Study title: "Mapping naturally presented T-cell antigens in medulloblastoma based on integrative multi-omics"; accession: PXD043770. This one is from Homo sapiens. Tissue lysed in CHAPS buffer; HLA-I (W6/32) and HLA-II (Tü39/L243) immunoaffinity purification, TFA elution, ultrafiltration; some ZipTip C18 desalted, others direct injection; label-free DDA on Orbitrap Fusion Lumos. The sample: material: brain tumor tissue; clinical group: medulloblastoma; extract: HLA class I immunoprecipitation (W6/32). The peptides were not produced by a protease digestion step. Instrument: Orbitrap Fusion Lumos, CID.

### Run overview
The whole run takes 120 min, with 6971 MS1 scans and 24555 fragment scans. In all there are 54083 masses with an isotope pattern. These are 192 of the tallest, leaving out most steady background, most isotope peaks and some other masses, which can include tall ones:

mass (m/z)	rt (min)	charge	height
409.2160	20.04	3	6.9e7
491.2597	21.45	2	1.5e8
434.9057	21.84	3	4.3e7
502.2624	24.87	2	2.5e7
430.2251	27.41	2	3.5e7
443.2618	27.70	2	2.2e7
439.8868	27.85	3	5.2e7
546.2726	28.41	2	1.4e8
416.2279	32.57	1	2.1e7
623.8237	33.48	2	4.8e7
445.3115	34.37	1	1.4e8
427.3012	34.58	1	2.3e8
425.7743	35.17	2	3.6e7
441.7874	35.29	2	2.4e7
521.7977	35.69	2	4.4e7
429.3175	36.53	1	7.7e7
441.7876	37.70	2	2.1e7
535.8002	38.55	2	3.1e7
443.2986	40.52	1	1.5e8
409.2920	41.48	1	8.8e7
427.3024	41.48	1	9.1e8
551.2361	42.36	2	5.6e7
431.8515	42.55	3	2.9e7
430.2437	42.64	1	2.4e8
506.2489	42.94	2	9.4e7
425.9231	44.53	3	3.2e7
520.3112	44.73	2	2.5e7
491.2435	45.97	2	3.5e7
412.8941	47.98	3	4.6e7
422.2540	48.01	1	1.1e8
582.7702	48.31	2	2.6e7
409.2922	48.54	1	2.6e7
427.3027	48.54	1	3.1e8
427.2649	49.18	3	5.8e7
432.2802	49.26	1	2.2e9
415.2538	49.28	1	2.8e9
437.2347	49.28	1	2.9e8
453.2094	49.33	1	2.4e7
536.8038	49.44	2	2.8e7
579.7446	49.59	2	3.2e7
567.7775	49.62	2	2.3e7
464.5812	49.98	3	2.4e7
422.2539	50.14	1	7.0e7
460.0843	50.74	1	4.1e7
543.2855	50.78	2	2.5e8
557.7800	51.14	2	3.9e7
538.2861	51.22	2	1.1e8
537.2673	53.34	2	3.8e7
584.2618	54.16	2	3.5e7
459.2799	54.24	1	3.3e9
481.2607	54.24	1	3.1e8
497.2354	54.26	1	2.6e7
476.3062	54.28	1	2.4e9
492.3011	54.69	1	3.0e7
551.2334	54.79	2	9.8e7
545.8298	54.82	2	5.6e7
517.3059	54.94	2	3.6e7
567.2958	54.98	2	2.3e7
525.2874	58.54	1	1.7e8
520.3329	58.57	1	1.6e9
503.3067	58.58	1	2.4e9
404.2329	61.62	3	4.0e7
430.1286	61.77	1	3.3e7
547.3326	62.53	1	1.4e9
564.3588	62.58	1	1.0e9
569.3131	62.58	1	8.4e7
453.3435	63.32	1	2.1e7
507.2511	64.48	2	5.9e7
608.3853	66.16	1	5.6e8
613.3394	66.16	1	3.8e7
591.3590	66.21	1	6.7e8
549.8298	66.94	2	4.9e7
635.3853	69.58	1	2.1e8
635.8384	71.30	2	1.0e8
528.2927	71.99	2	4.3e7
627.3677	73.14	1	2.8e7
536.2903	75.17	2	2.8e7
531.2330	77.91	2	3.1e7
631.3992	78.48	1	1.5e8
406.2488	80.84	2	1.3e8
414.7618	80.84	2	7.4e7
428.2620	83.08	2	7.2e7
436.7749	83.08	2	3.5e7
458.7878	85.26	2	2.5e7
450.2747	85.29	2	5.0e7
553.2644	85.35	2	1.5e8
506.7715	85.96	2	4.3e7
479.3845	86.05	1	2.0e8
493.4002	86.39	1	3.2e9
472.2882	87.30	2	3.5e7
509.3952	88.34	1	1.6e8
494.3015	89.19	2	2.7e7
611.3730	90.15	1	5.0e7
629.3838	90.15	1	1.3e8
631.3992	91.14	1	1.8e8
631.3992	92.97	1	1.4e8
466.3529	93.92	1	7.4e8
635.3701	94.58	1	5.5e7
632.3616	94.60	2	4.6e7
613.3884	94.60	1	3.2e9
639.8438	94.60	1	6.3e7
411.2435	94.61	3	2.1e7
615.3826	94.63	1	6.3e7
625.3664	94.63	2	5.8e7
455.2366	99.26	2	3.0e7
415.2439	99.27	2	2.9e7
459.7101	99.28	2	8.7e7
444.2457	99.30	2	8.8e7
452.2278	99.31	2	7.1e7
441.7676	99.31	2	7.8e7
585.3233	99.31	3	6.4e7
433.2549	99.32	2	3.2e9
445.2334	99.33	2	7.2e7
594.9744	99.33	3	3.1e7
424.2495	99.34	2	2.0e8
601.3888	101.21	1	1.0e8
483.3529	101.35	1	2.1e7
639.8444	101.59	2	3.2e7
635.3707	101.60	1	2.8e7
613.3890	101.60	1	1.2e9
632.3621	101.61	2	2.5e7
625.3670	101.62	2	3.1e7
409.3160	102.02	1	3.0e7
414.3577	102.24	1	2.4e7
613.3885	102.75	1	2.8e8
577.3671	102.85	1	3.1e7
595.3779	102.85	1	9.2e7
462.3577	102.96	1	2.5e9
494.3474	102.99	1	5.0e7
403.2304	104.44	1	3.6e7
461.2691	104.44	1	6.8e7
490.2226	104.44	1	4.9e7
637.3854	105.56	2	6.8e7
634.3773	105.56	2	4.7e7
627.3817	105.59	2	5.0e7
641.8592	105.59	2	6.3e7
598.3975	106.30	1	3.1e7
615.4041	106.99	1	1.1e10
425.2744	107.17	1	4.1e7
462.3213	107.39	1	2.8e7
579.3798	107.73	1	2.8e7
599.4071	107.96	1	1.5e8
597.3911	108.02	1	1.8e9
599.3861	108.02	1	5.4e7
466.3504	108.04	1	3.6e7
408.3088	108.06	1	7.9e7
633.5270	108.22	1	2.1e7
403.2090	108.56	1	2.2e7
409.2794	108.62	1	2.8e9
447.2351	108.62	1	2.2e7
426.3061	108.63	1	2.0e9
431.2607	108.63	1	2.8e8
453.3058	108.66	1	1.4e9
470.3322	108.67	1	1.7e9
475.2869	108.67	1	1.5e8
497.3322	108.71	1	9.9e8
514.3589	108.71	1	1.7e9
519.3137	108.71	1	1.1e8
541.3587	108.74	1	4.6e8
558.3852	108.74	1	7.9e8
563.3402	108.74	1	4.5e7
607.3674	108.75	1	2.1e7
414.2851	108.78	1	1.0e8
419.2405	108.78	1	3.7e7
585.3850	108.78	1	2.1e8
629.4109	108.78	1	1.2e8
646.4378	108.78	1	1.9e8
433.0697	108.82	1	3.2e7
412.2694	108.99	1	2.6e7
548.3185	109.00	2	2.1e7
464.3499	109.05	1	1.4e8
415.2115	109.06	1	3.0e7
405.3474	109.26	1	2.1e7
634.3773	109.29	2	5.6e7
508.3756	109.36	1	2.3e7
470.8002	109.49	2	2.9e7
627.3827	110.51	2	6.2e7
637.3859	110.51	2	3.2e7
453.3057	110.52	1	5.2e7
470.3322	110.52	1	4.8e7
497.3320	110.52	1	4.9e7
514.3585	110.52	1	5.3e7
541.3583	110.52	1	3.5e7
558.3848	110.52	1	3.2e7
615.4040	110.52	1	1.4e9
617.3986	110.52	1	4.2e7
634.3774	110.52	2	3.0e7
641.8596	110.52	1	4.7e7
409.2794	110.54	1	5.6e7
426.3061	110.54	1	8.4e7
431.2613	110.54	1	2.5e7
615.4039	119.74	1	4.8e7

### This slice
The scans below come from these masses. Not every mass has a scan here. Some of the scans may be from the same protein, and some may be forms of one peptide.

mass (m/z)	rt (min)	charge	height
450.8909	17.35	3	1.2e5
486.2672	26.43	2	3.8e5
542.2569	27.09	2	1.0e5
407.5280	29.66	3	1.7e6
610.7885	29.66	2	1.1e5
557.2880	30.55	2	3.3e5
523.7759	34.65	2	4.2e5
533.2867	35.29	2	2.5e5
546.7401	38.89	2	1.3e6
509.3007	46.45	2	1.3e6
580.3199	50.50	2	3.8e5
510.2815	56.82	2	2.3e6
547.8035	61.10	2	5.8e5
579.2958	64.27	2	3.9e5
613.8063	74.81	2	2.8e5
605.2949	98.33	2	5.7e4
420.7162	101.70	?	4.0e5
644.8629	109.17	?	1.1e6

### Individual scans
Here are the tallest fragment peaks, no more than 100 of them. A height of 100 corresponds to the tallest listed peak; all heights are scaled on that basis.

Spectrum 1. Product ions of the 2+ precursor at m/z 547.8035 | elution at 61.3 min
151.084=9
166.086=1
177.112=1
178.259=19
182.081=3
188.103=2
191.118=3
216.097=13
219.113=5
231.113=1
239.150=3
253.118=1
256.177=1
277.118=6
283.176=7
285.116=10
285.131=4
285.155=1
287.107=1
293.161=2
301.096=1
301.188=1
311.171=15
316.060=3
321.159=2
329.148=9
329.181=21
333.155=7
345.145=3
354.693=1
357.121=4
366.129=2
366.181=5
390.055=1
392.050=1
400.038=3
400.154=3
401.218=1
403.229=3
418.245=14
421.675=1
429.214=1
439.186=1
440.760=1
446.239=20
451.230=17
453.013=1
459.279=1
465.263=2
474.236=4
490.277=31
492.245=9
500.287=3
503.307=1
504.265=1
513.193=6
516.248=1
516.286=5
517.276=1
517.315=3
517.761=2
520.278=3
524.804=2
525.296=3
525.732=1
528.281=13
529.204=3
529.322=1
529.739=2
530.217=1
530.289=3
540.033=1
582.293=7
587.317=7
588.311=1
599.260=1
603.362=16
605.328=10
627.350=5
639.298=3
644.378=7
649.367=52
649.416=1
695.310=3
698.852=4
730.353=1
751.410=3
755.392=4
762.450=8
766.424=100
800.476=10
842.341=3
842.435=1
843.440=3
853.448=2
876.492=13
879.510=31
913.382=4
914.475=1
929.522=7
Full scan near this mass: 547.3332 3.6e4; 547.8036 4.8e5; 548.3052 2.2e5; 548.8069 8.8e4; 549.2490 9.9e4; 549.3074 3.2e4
Labelled peaks: y1 +F at 166.086, y3 +RE at 451.230, y5 +VV at 649.367, y6 +I at 762.450, y7 +N at 876.492, b2 +FA at 219.113, b3 +N at 333.155, b4 +I at 446.239, b6 +VV at 644.378, b7 +R at 800.476, b8 +E at 929.522, b8++ at 465.263, y2-H2O at 277.118, b4-NH3 at 429.214, b5-NH3 at 528.281, b6-NH3 at 627.350, a2 at 191.118, a4 at 418.245
Best hit: FANIVVREF
ID confidence: 99%
Other candidates: none

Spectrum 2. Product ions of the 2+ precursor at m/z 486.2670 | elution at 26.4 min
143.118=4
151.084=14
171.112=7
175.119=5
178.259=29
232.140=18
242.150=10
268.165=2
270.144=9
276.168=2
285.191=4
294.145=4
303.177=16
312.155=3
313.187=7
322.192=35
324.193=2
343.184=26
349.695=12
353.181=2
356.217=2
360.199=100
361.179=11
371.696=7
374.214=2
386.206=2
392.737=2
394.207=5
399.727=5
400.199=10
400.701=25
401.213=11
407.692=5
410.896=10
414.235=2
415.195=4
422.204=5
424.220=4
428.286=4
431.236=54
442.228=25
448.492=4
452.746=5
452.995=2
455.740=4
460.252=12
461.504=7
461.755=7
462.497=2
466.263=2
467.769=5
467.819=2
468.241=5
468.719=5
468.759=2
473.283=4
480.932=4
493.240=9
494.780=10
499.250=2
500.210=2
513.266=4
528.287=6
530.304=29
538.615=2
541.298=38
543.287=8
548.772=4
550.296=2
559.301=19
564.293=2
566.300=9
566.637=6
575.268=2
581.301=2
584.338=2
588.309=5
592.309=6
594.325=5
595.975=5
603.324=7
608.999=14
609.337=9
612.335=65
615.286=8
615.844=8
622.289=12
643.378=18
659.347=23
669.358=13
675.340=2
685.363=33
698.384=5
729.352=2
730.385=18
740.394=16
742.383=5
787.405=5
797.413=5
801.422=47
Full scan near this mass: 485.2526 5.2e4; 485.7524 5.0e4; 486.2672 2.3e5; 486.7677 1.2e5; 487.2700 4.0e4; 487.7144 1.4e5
Labelled peaks: y1 +R at 175.119, y2 +G at 232.140, y3 +Q at 360.199, y4 +L at 473.283, y5 +G at 530.304, y7 +EA at 730.385, b3 +AGL at 242.150, b5 +EA at 442.228, b6 +G at 499.250, b7 +L at 612.335, b8 +Q at 740.394, b9 +G at 797.413, b4-H2O at 353.181, b5-H2O at 424.220, b7-H2O at 594.325, a5 at 414.235, a7 at 584.338
Best hit: AGLEAGLQGR
ID confidence: 95%
Other candidates: none

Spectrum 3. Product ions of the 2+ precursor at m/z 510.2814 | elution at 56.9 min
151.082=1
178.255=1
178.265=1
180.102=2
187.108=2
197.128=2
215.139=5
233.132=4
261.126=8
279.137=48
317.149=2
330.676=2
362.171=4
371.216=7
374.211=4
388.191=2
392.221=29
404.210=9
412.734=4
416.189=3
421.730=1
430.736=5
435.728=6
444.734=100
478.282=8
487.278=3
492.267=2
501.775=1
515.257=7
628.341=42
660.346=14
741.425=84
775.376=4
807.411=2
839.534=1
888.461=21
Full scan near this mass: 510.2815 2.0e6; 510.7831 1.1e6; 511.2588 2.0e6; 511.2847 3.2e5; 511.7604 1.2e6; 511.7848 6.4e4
Labelled peaks: y2 +M(ox)L at 279.137, y3 +I at 392.221, b4 at 416.189, b5 +V at 515.257, b6 +I at 628.341, b7 +I at 741.425, b7++ at 371.216, b8 +M(ox) at 888.461, b8++ at 444.734, y2-CH4SO at 215.139, y2-H2O at 261.126, y3-H2O at 374.211, b8-H2O++ at 435.728, a4 at 388.191, parent-CH4SO++ at 478.282
Best hit: RGSDVIIM(ox)L
ID confidence: 99%
Other candidates: none

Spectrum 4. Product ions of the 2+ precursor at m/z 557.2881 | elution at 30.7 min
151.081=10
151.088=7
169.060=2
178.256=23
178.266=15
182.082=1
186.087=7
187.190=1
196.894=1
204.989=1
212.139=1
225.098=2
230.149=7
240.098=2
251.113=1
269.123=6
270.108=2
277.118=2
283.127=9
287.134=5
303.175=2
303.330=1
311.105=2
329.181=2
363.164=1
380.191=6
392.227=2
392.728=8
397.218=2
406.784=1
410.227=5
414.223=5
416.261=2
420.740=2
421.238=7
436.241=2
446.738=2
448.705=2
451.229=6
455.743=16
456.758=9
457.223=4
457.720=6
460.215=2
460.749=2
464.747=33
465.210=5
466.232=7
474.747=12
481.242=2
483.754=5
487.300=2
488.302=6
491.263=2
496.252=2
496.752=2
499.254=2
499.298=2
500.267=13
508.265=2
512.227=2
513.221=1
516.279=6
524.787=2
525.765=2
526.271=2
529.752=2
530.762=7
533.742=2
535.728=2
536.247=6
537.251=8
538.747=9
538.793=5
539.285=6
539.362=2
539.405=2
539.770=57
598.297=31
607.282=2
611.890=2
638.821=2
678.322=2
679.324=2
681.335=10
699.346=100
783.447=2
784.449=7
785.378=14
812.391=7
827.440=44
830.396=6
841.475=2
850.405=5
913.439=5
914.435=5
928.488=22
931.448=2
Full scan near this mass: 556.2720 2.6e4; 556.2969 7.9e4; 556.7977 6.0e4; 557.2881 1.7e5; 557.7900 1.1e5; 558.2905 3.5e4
Labelled peaks: y3 +REF at 451.229, y4 +F at 598.297, y5 +T at 699.346, y6 +K at 827.440, y6++ at 414.223, y7 +T at 928.488, y7++ at 464.747, y8++ +A at 500.267, b2 +NA at 186.087, b3 +T at 287.134, b5 +KT at 516.279, b7++ +FR at 410.227, b8++ +E at 474.747, y2-H2O at 277.118, y5-H2O at 681.335, y7-H2O++ at 455.743, y8-H2O++ at 491.263, b2-NH3 at 169.060, b3-H2O at 269.123, b3-NH3 at 270.108, b4-H2O at 397.218, b5-NH3 at 499.254, b8-NH3++ at 466.232, int. TK-H2O at 212.139, int. TK at 230.149
Best hit: NATKTFREF
ID confidence: 99%
Other candidates: none

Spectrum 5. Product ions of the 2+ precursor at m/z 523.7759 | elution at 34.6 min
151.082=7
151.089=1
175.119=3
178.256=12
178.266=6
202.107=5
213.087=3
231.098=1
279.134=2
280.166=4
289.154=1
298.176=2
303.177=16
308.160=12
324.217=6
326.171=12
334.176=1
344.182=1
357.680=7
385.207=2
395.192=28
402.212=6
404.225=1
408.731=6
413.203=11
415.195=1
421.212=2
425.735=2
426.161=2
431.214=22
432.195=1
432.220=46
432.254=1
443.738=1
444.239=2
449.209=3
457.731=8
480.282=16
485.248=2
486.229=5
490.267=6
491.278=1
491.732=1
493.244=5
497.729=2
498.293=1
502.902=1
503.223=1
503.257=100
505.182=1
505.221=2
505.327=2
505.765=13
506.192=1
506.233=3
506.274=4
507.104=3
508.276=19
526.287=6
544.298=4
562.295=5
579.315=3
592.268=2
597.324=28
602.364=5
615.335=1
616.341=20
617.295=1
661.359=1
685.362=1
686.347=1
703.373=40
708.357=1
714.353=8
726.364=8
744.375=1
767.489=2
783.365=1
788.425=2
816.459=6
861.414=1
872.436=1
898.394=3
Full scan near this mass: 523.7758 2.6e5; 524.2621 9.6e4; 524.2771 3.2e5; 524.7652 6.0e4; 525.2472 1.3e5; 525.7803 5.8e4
Labelled peaks: y1 +R at 175.119, y2 +Q at 303.177, y3 +E at 432.220, y4 +A at 503.257, y5 +L at 616.341, y6 +S at 703.373, y7 +I at 816.459, y7++ at 408.731, b2 +ET at 231.098, b3 +I at 344.182, b4 +S at 431.214, b5 +L at 544.298, b6 +A at 615.335, b7 +E at 744.375, b8 +Q at 872.436, y3-NH3 at 415.195, y4-H2O at 485.248, y4-NH3 at 486.229, y6-H2O at 685.362, y6-NH3 at 686.347, b2-H2O at 213.087, b3-H2O at 326.171, b4-H2O at 413.203, b5-H2O at 526.287, b6-H2O at 597.324, b7-H2O at 726.364
Best hit: ETISLAEQR
ID confidence: 99%
Other candidates: none

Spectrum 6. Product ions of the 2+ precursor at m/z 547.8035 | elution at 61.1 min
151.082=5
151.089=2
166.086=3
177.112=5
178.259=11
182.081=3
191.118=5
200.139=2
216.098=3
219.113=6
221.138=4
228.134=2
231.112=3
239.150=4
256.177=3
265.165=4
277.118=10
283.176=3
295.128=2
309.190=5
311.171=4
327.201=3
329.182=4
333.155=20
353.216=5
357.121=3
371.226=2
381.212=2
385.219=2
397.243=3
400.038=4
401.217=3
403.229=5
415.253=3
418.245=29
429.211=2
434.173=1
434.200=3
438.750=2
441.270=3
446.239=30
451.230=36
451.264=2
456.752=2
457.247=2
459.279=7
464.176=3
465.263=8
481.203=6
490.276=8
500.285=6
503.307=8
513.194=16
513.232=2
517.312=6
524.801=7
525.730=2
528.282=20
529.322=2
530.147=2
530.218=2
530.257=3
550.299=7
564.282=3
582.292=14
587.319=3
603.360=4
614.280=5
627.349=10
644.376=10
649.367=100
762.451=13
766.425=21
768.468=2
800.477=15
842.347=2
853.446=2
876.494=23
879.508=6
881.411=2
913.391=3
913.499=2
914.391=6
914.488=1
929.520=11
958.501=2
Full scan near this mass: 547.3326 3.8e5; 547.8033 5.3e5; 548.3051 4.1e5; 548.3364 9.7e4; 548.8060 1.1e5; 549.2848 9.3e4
Same precursor as scan 1 and at about the same time. Recurring here: that scan's b7, b8, b8++, y1, y3, y5, y6 and y7.
Labelled peaks: y1 +F at 166.086, y2 +E at 295.128, y3 +R at 451.230, y4 +V at 550.299, y5 +V at 649.367, y6 +I at 762.451, y7 +N at 876.494, y7++ at 438.750, b2 +FA at 219.113, b3 +N at 333.155, b4 +I at 446.239, b6 +VV at 644.376, b7 +R at 800.477, b8 +E at 929.520, b8++ at 465.263, y2-H2O at 277.118, y3-NH3 at 434.200, b4-NH3 at 429.211, b5-NH3 at 528.282, b6-NH3 at 627.349, b8-NH3++ at 456.752, a2 at 191.118, a4 at 418.245, int. NI-CO at 200.139, int. NI at 228.134, int. VR at 256.177, int. NIV at 327.201, int. VRE at 385.219
Best hit: FANIVVREF
ID confidence: 99%
Other candidates: none

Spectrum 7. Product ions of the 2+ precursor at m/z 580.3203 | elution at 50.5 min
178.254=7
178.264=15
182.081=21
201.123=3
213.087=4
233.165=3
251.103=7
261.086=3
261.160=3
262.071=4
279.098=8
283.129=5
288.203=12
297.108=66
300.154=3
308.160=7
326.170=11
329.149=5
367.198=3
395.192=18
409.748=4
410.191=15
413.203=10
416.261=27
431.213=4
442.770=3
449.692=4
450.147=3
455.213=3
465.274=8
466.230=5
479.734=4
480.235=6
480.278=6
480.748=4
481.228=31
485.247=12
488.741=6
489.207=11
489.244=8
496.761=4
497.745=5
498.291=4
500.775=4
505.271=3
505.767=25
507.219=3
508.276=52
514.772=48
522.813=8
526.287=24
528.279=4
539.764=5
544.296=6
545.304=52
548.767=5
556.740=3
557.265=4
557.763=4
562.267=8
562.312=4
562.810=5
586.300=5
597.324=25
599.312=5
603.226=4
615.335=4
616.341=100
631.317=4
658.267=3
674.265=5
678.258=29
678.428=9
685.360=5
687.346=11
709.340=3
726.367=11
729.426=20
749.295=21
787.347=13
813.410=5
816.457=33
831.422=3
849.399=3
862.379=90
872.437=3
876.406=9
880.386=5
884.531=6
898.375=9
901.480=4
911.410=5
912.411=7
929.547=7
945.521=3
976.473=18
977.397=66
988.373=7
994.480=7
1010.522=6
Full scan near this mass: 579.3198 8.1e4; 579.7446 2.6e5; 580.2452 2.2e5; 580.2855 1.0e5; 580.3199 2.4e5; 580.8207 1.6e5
Against scan 5, the neutral mass is about 113.09 Da heavier. Recurring here: that scan's b4, b5, b6 and b8. Moved by the same mass: scan 5's y1 to 288.203 (y2 here), y2 to 416.261 (y3 here), y3 to 545.304 (y4 here), y4 to 616.341 (y5 here), y5 to 729.426 (y6 here).
Labelled peaks: y2 +RL at 288.203, y3 +Q at 416.261, y4 +E at 545.304, y5 +A at 616.341, y6 +L at 729.426, y7 +S at 816.457, y8 +I at 929.547, y8++ at 465.274, b4 at 431.213, b5 +L at 544.296, b6 +A at 615.335, b8 +EQ at 872.437, b9++ +R at 514.772, y4-NH3 at 528.279, y5-NH3 at 599.312, b2-H2O at 213.087, b3-H2O at 326.170, b4-H2O at 413.203, b5-H2O at 526.287, b6-H2O at 597.324, b7-H2O at 726.367, b9-H2O at 1010.522, b9-H2O++ at 505.767, int. AEQR at 485.247
Best hit: ETISLAEQRL
ID confidence: 99%
Other candidates: none

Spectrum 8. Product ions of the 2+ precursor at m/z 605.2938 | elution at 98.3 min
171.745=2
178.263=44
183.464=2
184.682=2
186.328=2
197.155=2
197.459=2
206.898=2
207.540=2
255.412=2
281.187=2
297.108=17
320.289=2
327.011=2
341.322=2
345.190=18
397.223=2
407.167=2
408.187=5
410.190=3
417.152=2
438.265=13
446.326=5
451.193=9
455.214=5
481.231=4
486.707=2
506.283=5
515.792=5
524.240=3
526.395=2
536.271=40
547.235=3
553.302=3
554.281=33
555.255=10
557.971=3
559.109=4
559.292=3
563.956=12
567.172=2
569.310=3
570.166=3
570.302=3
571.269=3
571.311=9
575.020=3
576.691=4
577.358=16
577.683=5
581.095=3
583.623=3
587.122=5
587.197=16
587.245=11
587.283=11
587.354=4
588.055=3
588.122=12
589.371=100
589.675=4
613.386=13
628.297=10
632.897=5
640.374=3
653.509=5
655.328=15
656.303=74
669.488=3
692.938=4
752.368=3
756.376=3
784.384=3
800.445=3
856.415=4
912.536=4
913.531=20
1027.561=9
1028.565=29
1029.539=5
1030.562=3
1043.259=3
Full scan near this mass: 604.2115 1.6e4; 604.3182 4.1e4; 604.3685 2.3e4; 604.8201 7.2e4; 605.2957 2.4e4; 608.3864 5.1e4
Labelled peaks: y3 +NQF at 408.187, y4 +F at 555.255, y5 +T at 656.303, y7 +TV at 856.415, b4 at 455.214, b5 +V at 554.281, b6 +T at 655.328, b5-H2O at 536.271, b7-H2O at 784.384
Best hit: (pyro)-QEITVTFNQF
ID confidence: 99%
Other candidates: none

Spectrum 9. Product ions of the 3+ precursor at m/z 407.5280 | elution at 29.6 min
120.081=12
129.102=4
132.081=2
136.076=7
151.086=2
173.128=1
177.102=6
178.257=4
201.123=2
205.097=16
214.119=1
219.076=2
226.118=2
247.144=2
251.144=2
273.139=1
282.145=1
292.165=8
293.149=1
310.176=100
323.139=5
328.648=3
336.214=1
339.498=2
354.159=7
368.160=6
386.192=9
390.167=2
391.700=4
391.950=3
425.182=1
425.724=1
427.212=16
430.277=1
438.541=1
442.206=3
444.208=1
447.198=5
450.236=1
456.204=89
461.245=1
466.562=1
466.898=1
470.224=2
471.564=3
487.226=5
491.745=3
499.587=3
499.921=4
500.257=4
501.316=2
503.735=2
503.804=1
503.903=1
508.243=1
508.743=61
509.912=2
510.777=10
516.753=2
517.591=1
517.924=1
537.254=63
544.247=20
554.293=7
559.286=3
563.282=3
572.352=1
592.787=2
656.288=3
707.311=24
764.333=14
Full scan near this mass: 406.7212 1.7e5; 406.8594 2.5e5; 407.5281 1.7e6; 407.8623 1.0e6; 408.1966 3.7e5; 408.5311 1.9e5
Labelled peaks: y2 +YK at 310.176, y8++ at 427.212, y9++ +Y at 508.743, y9+++ at 339.498, y10++ +G at 537.254, b2 +FG at 205.097, b3 +Y at 368.160, b4 +G at 425.182, b9++ at 456.204, y1-H2O at 129.102, y2-H2O at 292.165, y2-NH3 at 293.149, b9-H2O++ at 447.198, a2 at 177.102, imm. F at 120.081, imm. Y at 136.076
Best hit: FGYGGRASDYK
ID confidence: 99%
Other candidates: none

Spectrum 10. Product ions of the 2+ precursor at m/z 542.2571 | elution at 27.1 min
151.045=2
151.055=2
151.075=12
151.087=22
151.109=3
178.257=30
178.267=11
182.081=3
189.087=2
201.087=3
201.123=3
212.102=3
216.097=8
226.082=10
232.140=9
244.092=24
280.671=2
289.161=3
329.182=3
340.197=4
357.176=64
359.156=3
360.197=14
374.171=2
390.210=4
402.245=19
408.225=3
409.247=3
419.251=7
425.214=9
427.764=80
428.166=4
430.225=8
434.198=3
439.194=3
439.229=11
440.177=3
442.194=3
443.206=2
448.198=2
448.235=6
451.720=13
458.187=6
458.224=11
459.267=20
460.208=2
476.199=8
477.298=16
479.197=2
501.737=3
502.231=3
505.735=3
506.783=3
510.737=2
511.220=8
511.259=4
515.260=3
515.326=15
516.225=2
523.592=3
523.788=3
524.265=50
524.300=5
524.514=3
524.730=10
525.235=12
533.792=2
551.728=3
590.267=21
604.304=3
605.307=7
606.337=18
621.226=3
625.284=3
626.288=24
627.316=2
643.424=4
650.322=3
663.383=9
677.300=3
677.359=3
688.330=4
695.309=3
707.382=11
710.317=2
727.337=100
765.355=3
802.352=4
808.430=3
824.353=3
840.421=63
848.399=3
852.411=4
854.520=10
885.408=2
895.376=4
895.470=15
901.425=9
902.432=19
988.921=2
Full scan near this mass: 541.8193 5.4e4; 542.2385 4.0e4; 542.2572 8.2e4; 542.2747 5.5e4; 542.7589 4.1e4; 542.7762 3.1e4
Labelled peaks: y1 +Y at 182.081, y3 +SR at 425.214, y5 +SN at 626.288, y6 +T at 727.337, y7 +I at 840.421, b2 +NE at 244.092, b3 +I at 357.176, b4 +T at 458.224, b8 at 902.432, b8++ at 451.720, y6-NH3 at 710.317, b2-H2O at 226.082, b8-NH3 at 885.408, b8-NH3++ at 443.206, a2 at 216.097, a3 at 329.182
Best hit: NEITSNSRY
ID confidence: 99%
Other candidates: none
Likely interfering peptide: EVPNKIINR, charge 2, m/z 541.82; its peaks: y2 at 289.161, y3 at 402.245, y4 at 515.326, y5 at 643.424, y7 at 854.520

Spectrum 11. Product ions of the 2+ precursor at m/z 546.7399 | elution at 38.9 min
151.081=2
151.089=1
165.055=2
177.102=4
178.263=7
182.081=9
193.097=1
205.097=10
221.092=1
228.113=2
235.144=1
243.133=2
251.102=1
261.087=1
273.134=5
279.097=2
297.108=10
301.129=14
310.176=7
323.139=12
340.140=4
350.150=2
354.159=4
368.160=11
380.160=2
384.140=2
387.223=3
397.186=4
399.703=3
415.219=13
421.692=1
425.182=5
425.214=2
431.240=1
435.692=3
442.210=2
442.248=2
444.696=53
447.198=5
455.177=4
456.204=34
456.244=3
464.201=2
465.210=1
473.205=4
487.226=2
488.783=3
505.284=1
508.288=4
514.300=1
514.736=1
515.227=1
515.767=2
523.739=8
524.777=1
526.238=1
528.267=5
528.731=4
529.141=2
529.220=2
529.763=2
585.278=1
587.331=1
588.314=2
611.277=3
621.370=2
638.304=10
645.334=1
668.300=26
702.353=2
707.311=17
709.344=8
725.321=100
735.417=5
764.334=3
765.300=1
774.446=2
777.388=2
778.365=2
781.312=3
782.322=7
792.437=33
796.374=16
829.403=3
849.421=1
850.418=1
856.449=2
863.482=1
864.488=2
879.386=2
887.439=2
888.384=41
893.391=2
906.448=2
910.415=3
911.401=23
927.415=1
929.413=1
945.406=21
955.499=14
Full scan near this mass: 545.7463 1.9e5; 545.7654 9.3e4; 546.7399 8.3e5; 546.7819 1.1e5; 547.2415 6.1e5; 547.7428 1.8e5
Compared with scan 9, the neutral mass is about 128.10 Da lighter. Shared peaks include scan 9's b2, b3, b4 and b9++. Shifted by that mass, divided by the ion's charge: scan 9's y2 to 182.081 (y1 here), y9++ to 444.696 (y8++ here), y10++ to 473.205 (y9++ here).
Labelled peaks: y1 +Y at 182.081, y2 +D at 297.108, y3 +S at 384.140, y4 +A at 455.177, y5 +R at 611.277, y6 +G at 668.300, y7 +G at 725.321, y8 +Y at 888.384, y8++ at 444.696, y9 +G at 945.406, y9++ at 473.205, b2 +FG at 205.097, b3 +Y at 368.160, b4 +G at 425.182, b6 +GR at 638.304, b7 +A at 709.344, b8 +S at 796.374, b9 +D at 911.401, b9++ at 456.204, y2-H2O at 279.097, y7-H2O at 707.311, y7-H2O++ at 354.159, y8-H2O++ at 435.692, b3-H2O at 350.150, b8-H2O at 778.365, b9-H2O at 893.391, b9-H2O++ at 447.198, a2 at 177.102, a4 at 397.186, int. GY-CO at 193.097, int. GY at 221.092
Best hit: FGYGGRASDY
ID confidence: 99%
Other candidates: none

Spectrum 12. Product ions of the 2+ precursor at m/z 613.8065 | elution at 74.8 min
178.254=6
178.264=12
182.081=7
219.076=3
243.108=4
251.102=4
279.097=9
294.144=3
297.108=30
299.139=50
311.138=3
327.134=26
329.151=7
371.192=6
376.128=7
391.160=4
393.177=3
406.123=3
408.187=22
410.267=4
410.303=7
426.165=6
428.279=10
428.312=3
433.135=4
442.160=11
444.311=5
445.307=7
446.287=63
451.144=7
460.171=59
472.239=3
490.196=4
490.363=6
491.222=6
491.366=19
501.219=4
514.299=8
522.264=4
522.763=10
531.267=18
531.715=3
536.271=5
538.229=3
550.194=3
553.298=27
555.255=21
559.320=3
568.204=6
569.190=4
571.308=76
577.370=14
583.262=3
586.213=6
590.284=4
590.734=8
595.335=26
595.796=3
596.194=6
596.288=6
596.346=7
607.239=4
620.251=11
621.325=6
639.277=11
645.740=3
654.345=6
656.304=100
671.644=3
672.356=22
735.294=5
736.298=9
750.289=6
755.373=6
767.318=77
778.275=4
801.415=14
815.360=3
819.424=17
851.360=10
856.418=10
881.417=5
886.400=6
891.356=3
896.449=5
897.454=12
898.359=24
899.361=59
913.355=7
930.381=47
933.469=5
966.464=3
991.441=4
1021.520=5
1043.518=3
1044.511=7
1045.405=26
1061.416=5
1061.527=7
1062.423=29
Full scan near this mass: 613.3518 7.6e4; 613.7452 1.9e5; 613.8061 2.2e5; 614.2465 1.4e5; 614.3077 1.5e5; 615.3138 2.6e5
Compared with scan 8, the neutral mass is about 17.03 Da heavier. The peaks in common include scan 8's y3, y4, y5 and y7. Moved by the same mass: scan 8's b4 to 472.239, b5 to 571.308, b6 to 672.356.
Labelled peaks: y2 +QF at 294.144, y3 +N at 408.187, y4 +F at 555.255, y5 +T at 656.304, y6 +V at 755.373, y7 +T at 856.418, b3 +QEI at 371.192, b4 +T at 472.239, b5 +V at 571.308, b6 +T at 672.356, b7 +F at 819.424, b8 +N at 933.469, b9 +Q at 1061.527, y3-NH3 at 391.160, y4-NH3 at 538.229, y5-NH3 at 639.277, b5-H2O at 553.298, b6-H2O at 654.345, b7-H2O at 801.415, b9-H2O at 1043.518, int. TFNQ at 491.222
Best hit: QEITVTFNQF
ID confidence: 99%
Other candidates: none
Likely interfering peptide: NNM(ox)PFFYDY, charge 2, m/z 613.74; its peaks: y1 at 182.081, y2 at 297.108, b3 at 376.128, y3 at 460.171, y4 at 607.239, b5 at 620.251, b6 at 767.318, y6 at 851.360, b7 at 930.381, b8 at 1045.405

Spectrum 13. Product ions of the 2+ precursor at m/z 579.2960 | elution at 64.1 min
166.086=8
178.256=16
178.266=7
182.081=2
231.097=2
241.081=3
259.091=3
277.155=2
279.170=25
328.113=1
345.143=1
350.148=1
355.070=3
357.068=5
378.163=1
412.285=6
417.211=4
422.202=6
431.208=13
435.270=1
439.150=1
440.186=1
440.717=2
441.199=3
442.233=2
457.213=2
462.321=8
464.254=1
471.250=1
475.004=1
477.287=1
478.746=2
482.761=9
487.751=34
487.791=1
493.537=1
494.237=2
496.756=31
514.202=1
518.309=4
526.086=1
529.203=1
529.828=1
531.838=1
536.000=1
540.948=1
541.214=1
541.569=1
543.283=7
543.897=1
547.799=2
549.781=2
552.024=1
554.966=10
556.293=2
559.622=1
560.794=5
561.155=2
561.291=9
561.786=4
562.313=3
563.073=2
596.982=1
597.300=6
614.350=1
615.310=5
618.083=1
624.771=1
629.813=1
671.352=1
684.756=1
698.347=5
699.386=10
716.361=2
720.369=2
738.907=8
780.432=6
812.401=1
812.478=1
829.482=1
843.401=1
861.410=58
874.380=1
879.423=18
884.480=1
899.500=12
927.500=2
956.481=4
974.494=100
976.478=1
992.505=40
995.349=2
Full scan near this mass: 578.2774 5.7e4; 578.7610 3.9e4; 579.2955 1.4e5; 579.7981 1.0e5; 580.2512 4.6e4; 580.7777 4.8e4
Labelled peaks: y1 +F at 166.086, y2 +L at 279.170, y3 +Y at 442.233, y4 +T at 543.283, y5 +R at 699.386, y6 +L at 812.478, y7 +S at 899.500, b2 +EE at 259.091, b5 +SLR at 615.310, b6 +T at 716.361, b7 +Y at 879.423, b8 +L at 992.505, b8++ at 496.756, b2-H2O at 241.081, b3-H2O at 328.113, b4-H2O at 441.199, b5-H2O at 597.300, b6-H2O at 698.347, b7-H2O at 861.410, b7-H2O++ at 431.208, b8-H2O at 974.494, b8-H2O++ at 487.751, a2 at 231.097, int. YL at 277.155
Best hit: EESLRTYLF
ID confidence: 99%
Other candidates: none

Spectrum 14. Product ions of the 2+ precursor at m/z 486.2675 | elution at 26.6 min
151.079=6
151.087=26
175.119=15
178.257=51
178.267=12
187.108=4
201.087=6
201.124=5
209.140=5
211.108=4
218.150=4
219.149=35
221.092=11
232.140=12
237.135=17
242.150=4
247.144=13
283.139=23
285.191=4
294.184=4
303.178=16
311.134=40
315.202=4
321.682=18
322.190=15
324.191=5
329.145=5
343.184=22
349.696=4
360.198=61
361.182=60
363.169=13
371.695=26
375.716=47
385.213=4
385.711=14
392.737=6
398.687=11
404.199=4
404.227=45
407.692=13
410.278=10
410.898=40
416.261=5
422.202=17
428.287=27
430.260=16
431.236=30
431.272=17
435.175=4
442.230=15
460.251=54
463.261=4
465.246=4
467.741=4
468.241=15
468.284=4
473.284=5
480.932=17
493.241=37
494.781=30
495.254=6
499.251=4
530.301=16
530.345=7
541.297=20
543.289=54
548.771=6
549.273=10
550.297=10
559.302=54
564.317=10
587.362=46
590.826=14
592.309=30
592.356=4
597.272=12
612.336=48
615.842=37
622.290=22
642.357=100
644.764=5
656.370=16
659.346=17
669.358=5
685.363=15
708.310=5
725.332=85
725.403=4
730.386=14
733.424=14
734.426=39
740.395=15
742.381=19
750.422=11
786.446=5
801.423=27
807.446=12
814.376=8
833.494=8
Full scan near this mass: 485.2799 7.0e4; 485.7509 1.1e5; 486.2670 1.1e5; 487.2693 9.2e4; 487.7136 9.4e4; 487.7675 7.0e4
The same precursor as scan 2 and at about the same time. The peaks in common include scan 2's b7, b8, y1, y2, y3, y4, y5 and y7.
Labelled peaks: y1 +R at 175.119, y2 +G at 232.140, y3 +Q at 360.198, y4 +L at 473.284, y5 +G at 530.301, y7 +EA at 730.386, b3 +AGL at 242.150, b5 +EA at 442.230, b6 +G at 499.251, b7 +L at 612.336, b8 +Q at 740.395
Best hit: AGLEAGLQGR
ID confidence: 90%
Other candidates: none

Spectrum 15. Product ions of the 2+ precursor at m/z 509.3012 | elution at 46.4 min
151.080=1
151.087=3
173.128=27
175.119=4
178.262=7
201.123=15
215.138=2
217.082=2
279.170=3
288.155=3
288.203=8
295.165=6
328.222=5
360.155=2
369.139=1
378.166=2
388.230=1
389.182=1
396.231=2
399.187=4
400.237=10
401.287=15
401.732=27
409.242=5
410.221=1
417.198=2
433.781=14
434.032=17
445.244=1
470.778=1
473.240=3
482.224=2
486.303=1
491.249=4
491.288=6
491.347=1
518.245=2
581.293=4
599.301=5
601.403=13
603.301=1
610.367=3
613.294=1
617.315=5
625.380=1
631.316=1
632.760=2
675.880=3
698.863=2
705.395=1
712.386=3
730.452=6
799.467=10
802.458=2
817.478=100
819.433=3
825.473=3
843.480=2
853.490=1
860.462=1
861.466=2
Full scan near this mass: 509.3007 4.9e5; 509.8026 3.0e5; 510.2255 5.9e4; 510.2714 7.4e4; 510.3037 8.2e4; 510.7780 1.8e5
Labelled peaks: y1 +R at 175.119, y2 +L at 288.203, y3 +I at 401.287, y5 +TV at 601.403, y6 +E at 730.452, y7 +S at 817.478, y7++ at 409.242, b2 +SI at 201.123, b3 +S at 288.155, b4 +E at 417.198, b5 +T at 518.245, b6 +V at 617.315, b8 +IL at 843.480, y7-H2O at 799.467, y7-H2O++ at 400.237, b4-H2O at 399.187, b6-H2O at 599.301, b7-H2O at 712.386, b8-H2O at 825.473, a2 at 173.128, int. SE at 217.082
Best hit: SISETVILR
ID confidence: 99%
Other candidates: none

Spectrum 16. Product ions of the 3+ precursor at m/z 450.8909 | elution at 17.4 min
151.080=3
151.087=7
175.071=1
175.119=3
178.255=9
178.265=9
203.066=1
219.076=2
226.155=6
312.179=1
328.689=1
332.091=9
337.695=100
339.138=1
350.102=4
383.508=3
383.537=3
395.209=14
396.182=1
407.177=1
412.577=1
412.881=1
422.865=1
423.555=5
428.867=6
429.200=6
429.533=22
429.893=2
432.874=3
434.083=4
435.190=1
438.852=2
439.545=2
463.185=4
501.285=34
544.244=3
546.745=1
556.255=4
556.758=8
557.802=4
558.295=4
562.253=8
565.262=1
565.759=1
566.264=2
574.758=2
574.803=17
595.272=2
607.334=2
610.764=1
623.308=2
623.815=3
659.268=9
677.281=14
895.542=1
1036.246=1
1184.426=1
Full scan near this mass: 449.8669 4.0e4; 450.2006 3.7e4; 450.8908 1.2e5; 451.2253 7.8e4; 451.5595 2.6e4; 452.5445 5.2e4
Labelled peaks: y1 +R at 175.119, y2 +H at 312.179, y5++ +PKH at 337.695, y6++ +D at 395.209, y8++ +LV at 501.285, y9++ +M(ox) at 574.803, y9+++ at 383.537, b2 +DS at 203.066, b3 +M(ox) at 350.102, b4 +L at 463.185, b5 +V at 562.253, b6 +D at 677.281, b3-H2O at 332.091, b5-H2O at 544.244, b6-H2O at 659.268, a2 at 175.071, a4 at 435.190, int. PK at 226.155
Best hit: DSM(ox)LVDPKHHR
ID confidence: 99%
Other candidates: none

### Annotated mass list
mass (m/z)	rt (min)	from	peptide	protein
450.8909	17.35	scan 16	DSM(ox)LVDPKHHR	HDLBP
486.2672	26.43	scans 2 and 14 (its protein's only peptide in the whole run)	AGLEAGLQGR	PGLYRP2 (rests on one peptide)
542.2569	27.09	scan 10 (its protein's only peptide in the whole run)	NEITSNSRY	ERCC4 (rests on one peptide)
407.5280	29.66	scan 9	FGYGGRASDYK	MBP
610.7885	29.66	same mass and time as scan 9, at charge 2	FGYGGRASDYK	MBP
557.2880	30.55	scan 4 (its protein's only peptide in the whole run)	NATKTFREF	NME7 (rests on one peptide)
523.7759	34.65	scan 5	ETISLAEQR	SH3BP5
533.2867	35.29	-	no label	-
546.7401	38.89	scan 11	FGYGGRASDY	MBP
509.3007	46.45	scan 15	SISETVILR	HDLBP
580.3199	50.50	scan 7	ETISLAEQRL	SH3BP5
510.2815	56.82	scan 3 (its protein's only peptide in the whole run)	RGSDVIIM(ox)L	RAB6A (or a close relative) (rests on one peptide)
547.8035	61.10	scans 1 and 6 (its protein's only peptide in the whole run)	FANIVVREF	CLDN5 (rests on one peptide)
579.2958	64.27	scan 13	EESLRTYLF	EIF3CL (or a close relative)
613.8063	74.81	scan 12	QEITVTFNQF	STAB1
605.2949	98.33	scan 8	(pyro)-QEITVTFNQF	STAB1
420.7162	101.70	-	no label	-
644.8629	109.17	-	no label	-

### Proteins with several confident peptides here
- Scans 5 and 7: 2 peptides of SH3 domain-binding protein 5 (SH3BP5, O60239). These scans cover residues 134-143 of its 455 residues.
- Scans 9 and 11: 2 peptides of Myelin basic protein (MBP, P02686). These scans cover residues 259-269 of its 304 residues.
- Scans 15 and 16: 2 peptides of Vigilin (HDLBP, Q00341). These scans cover residues 336-344 and 803-813 of its 1268 residues.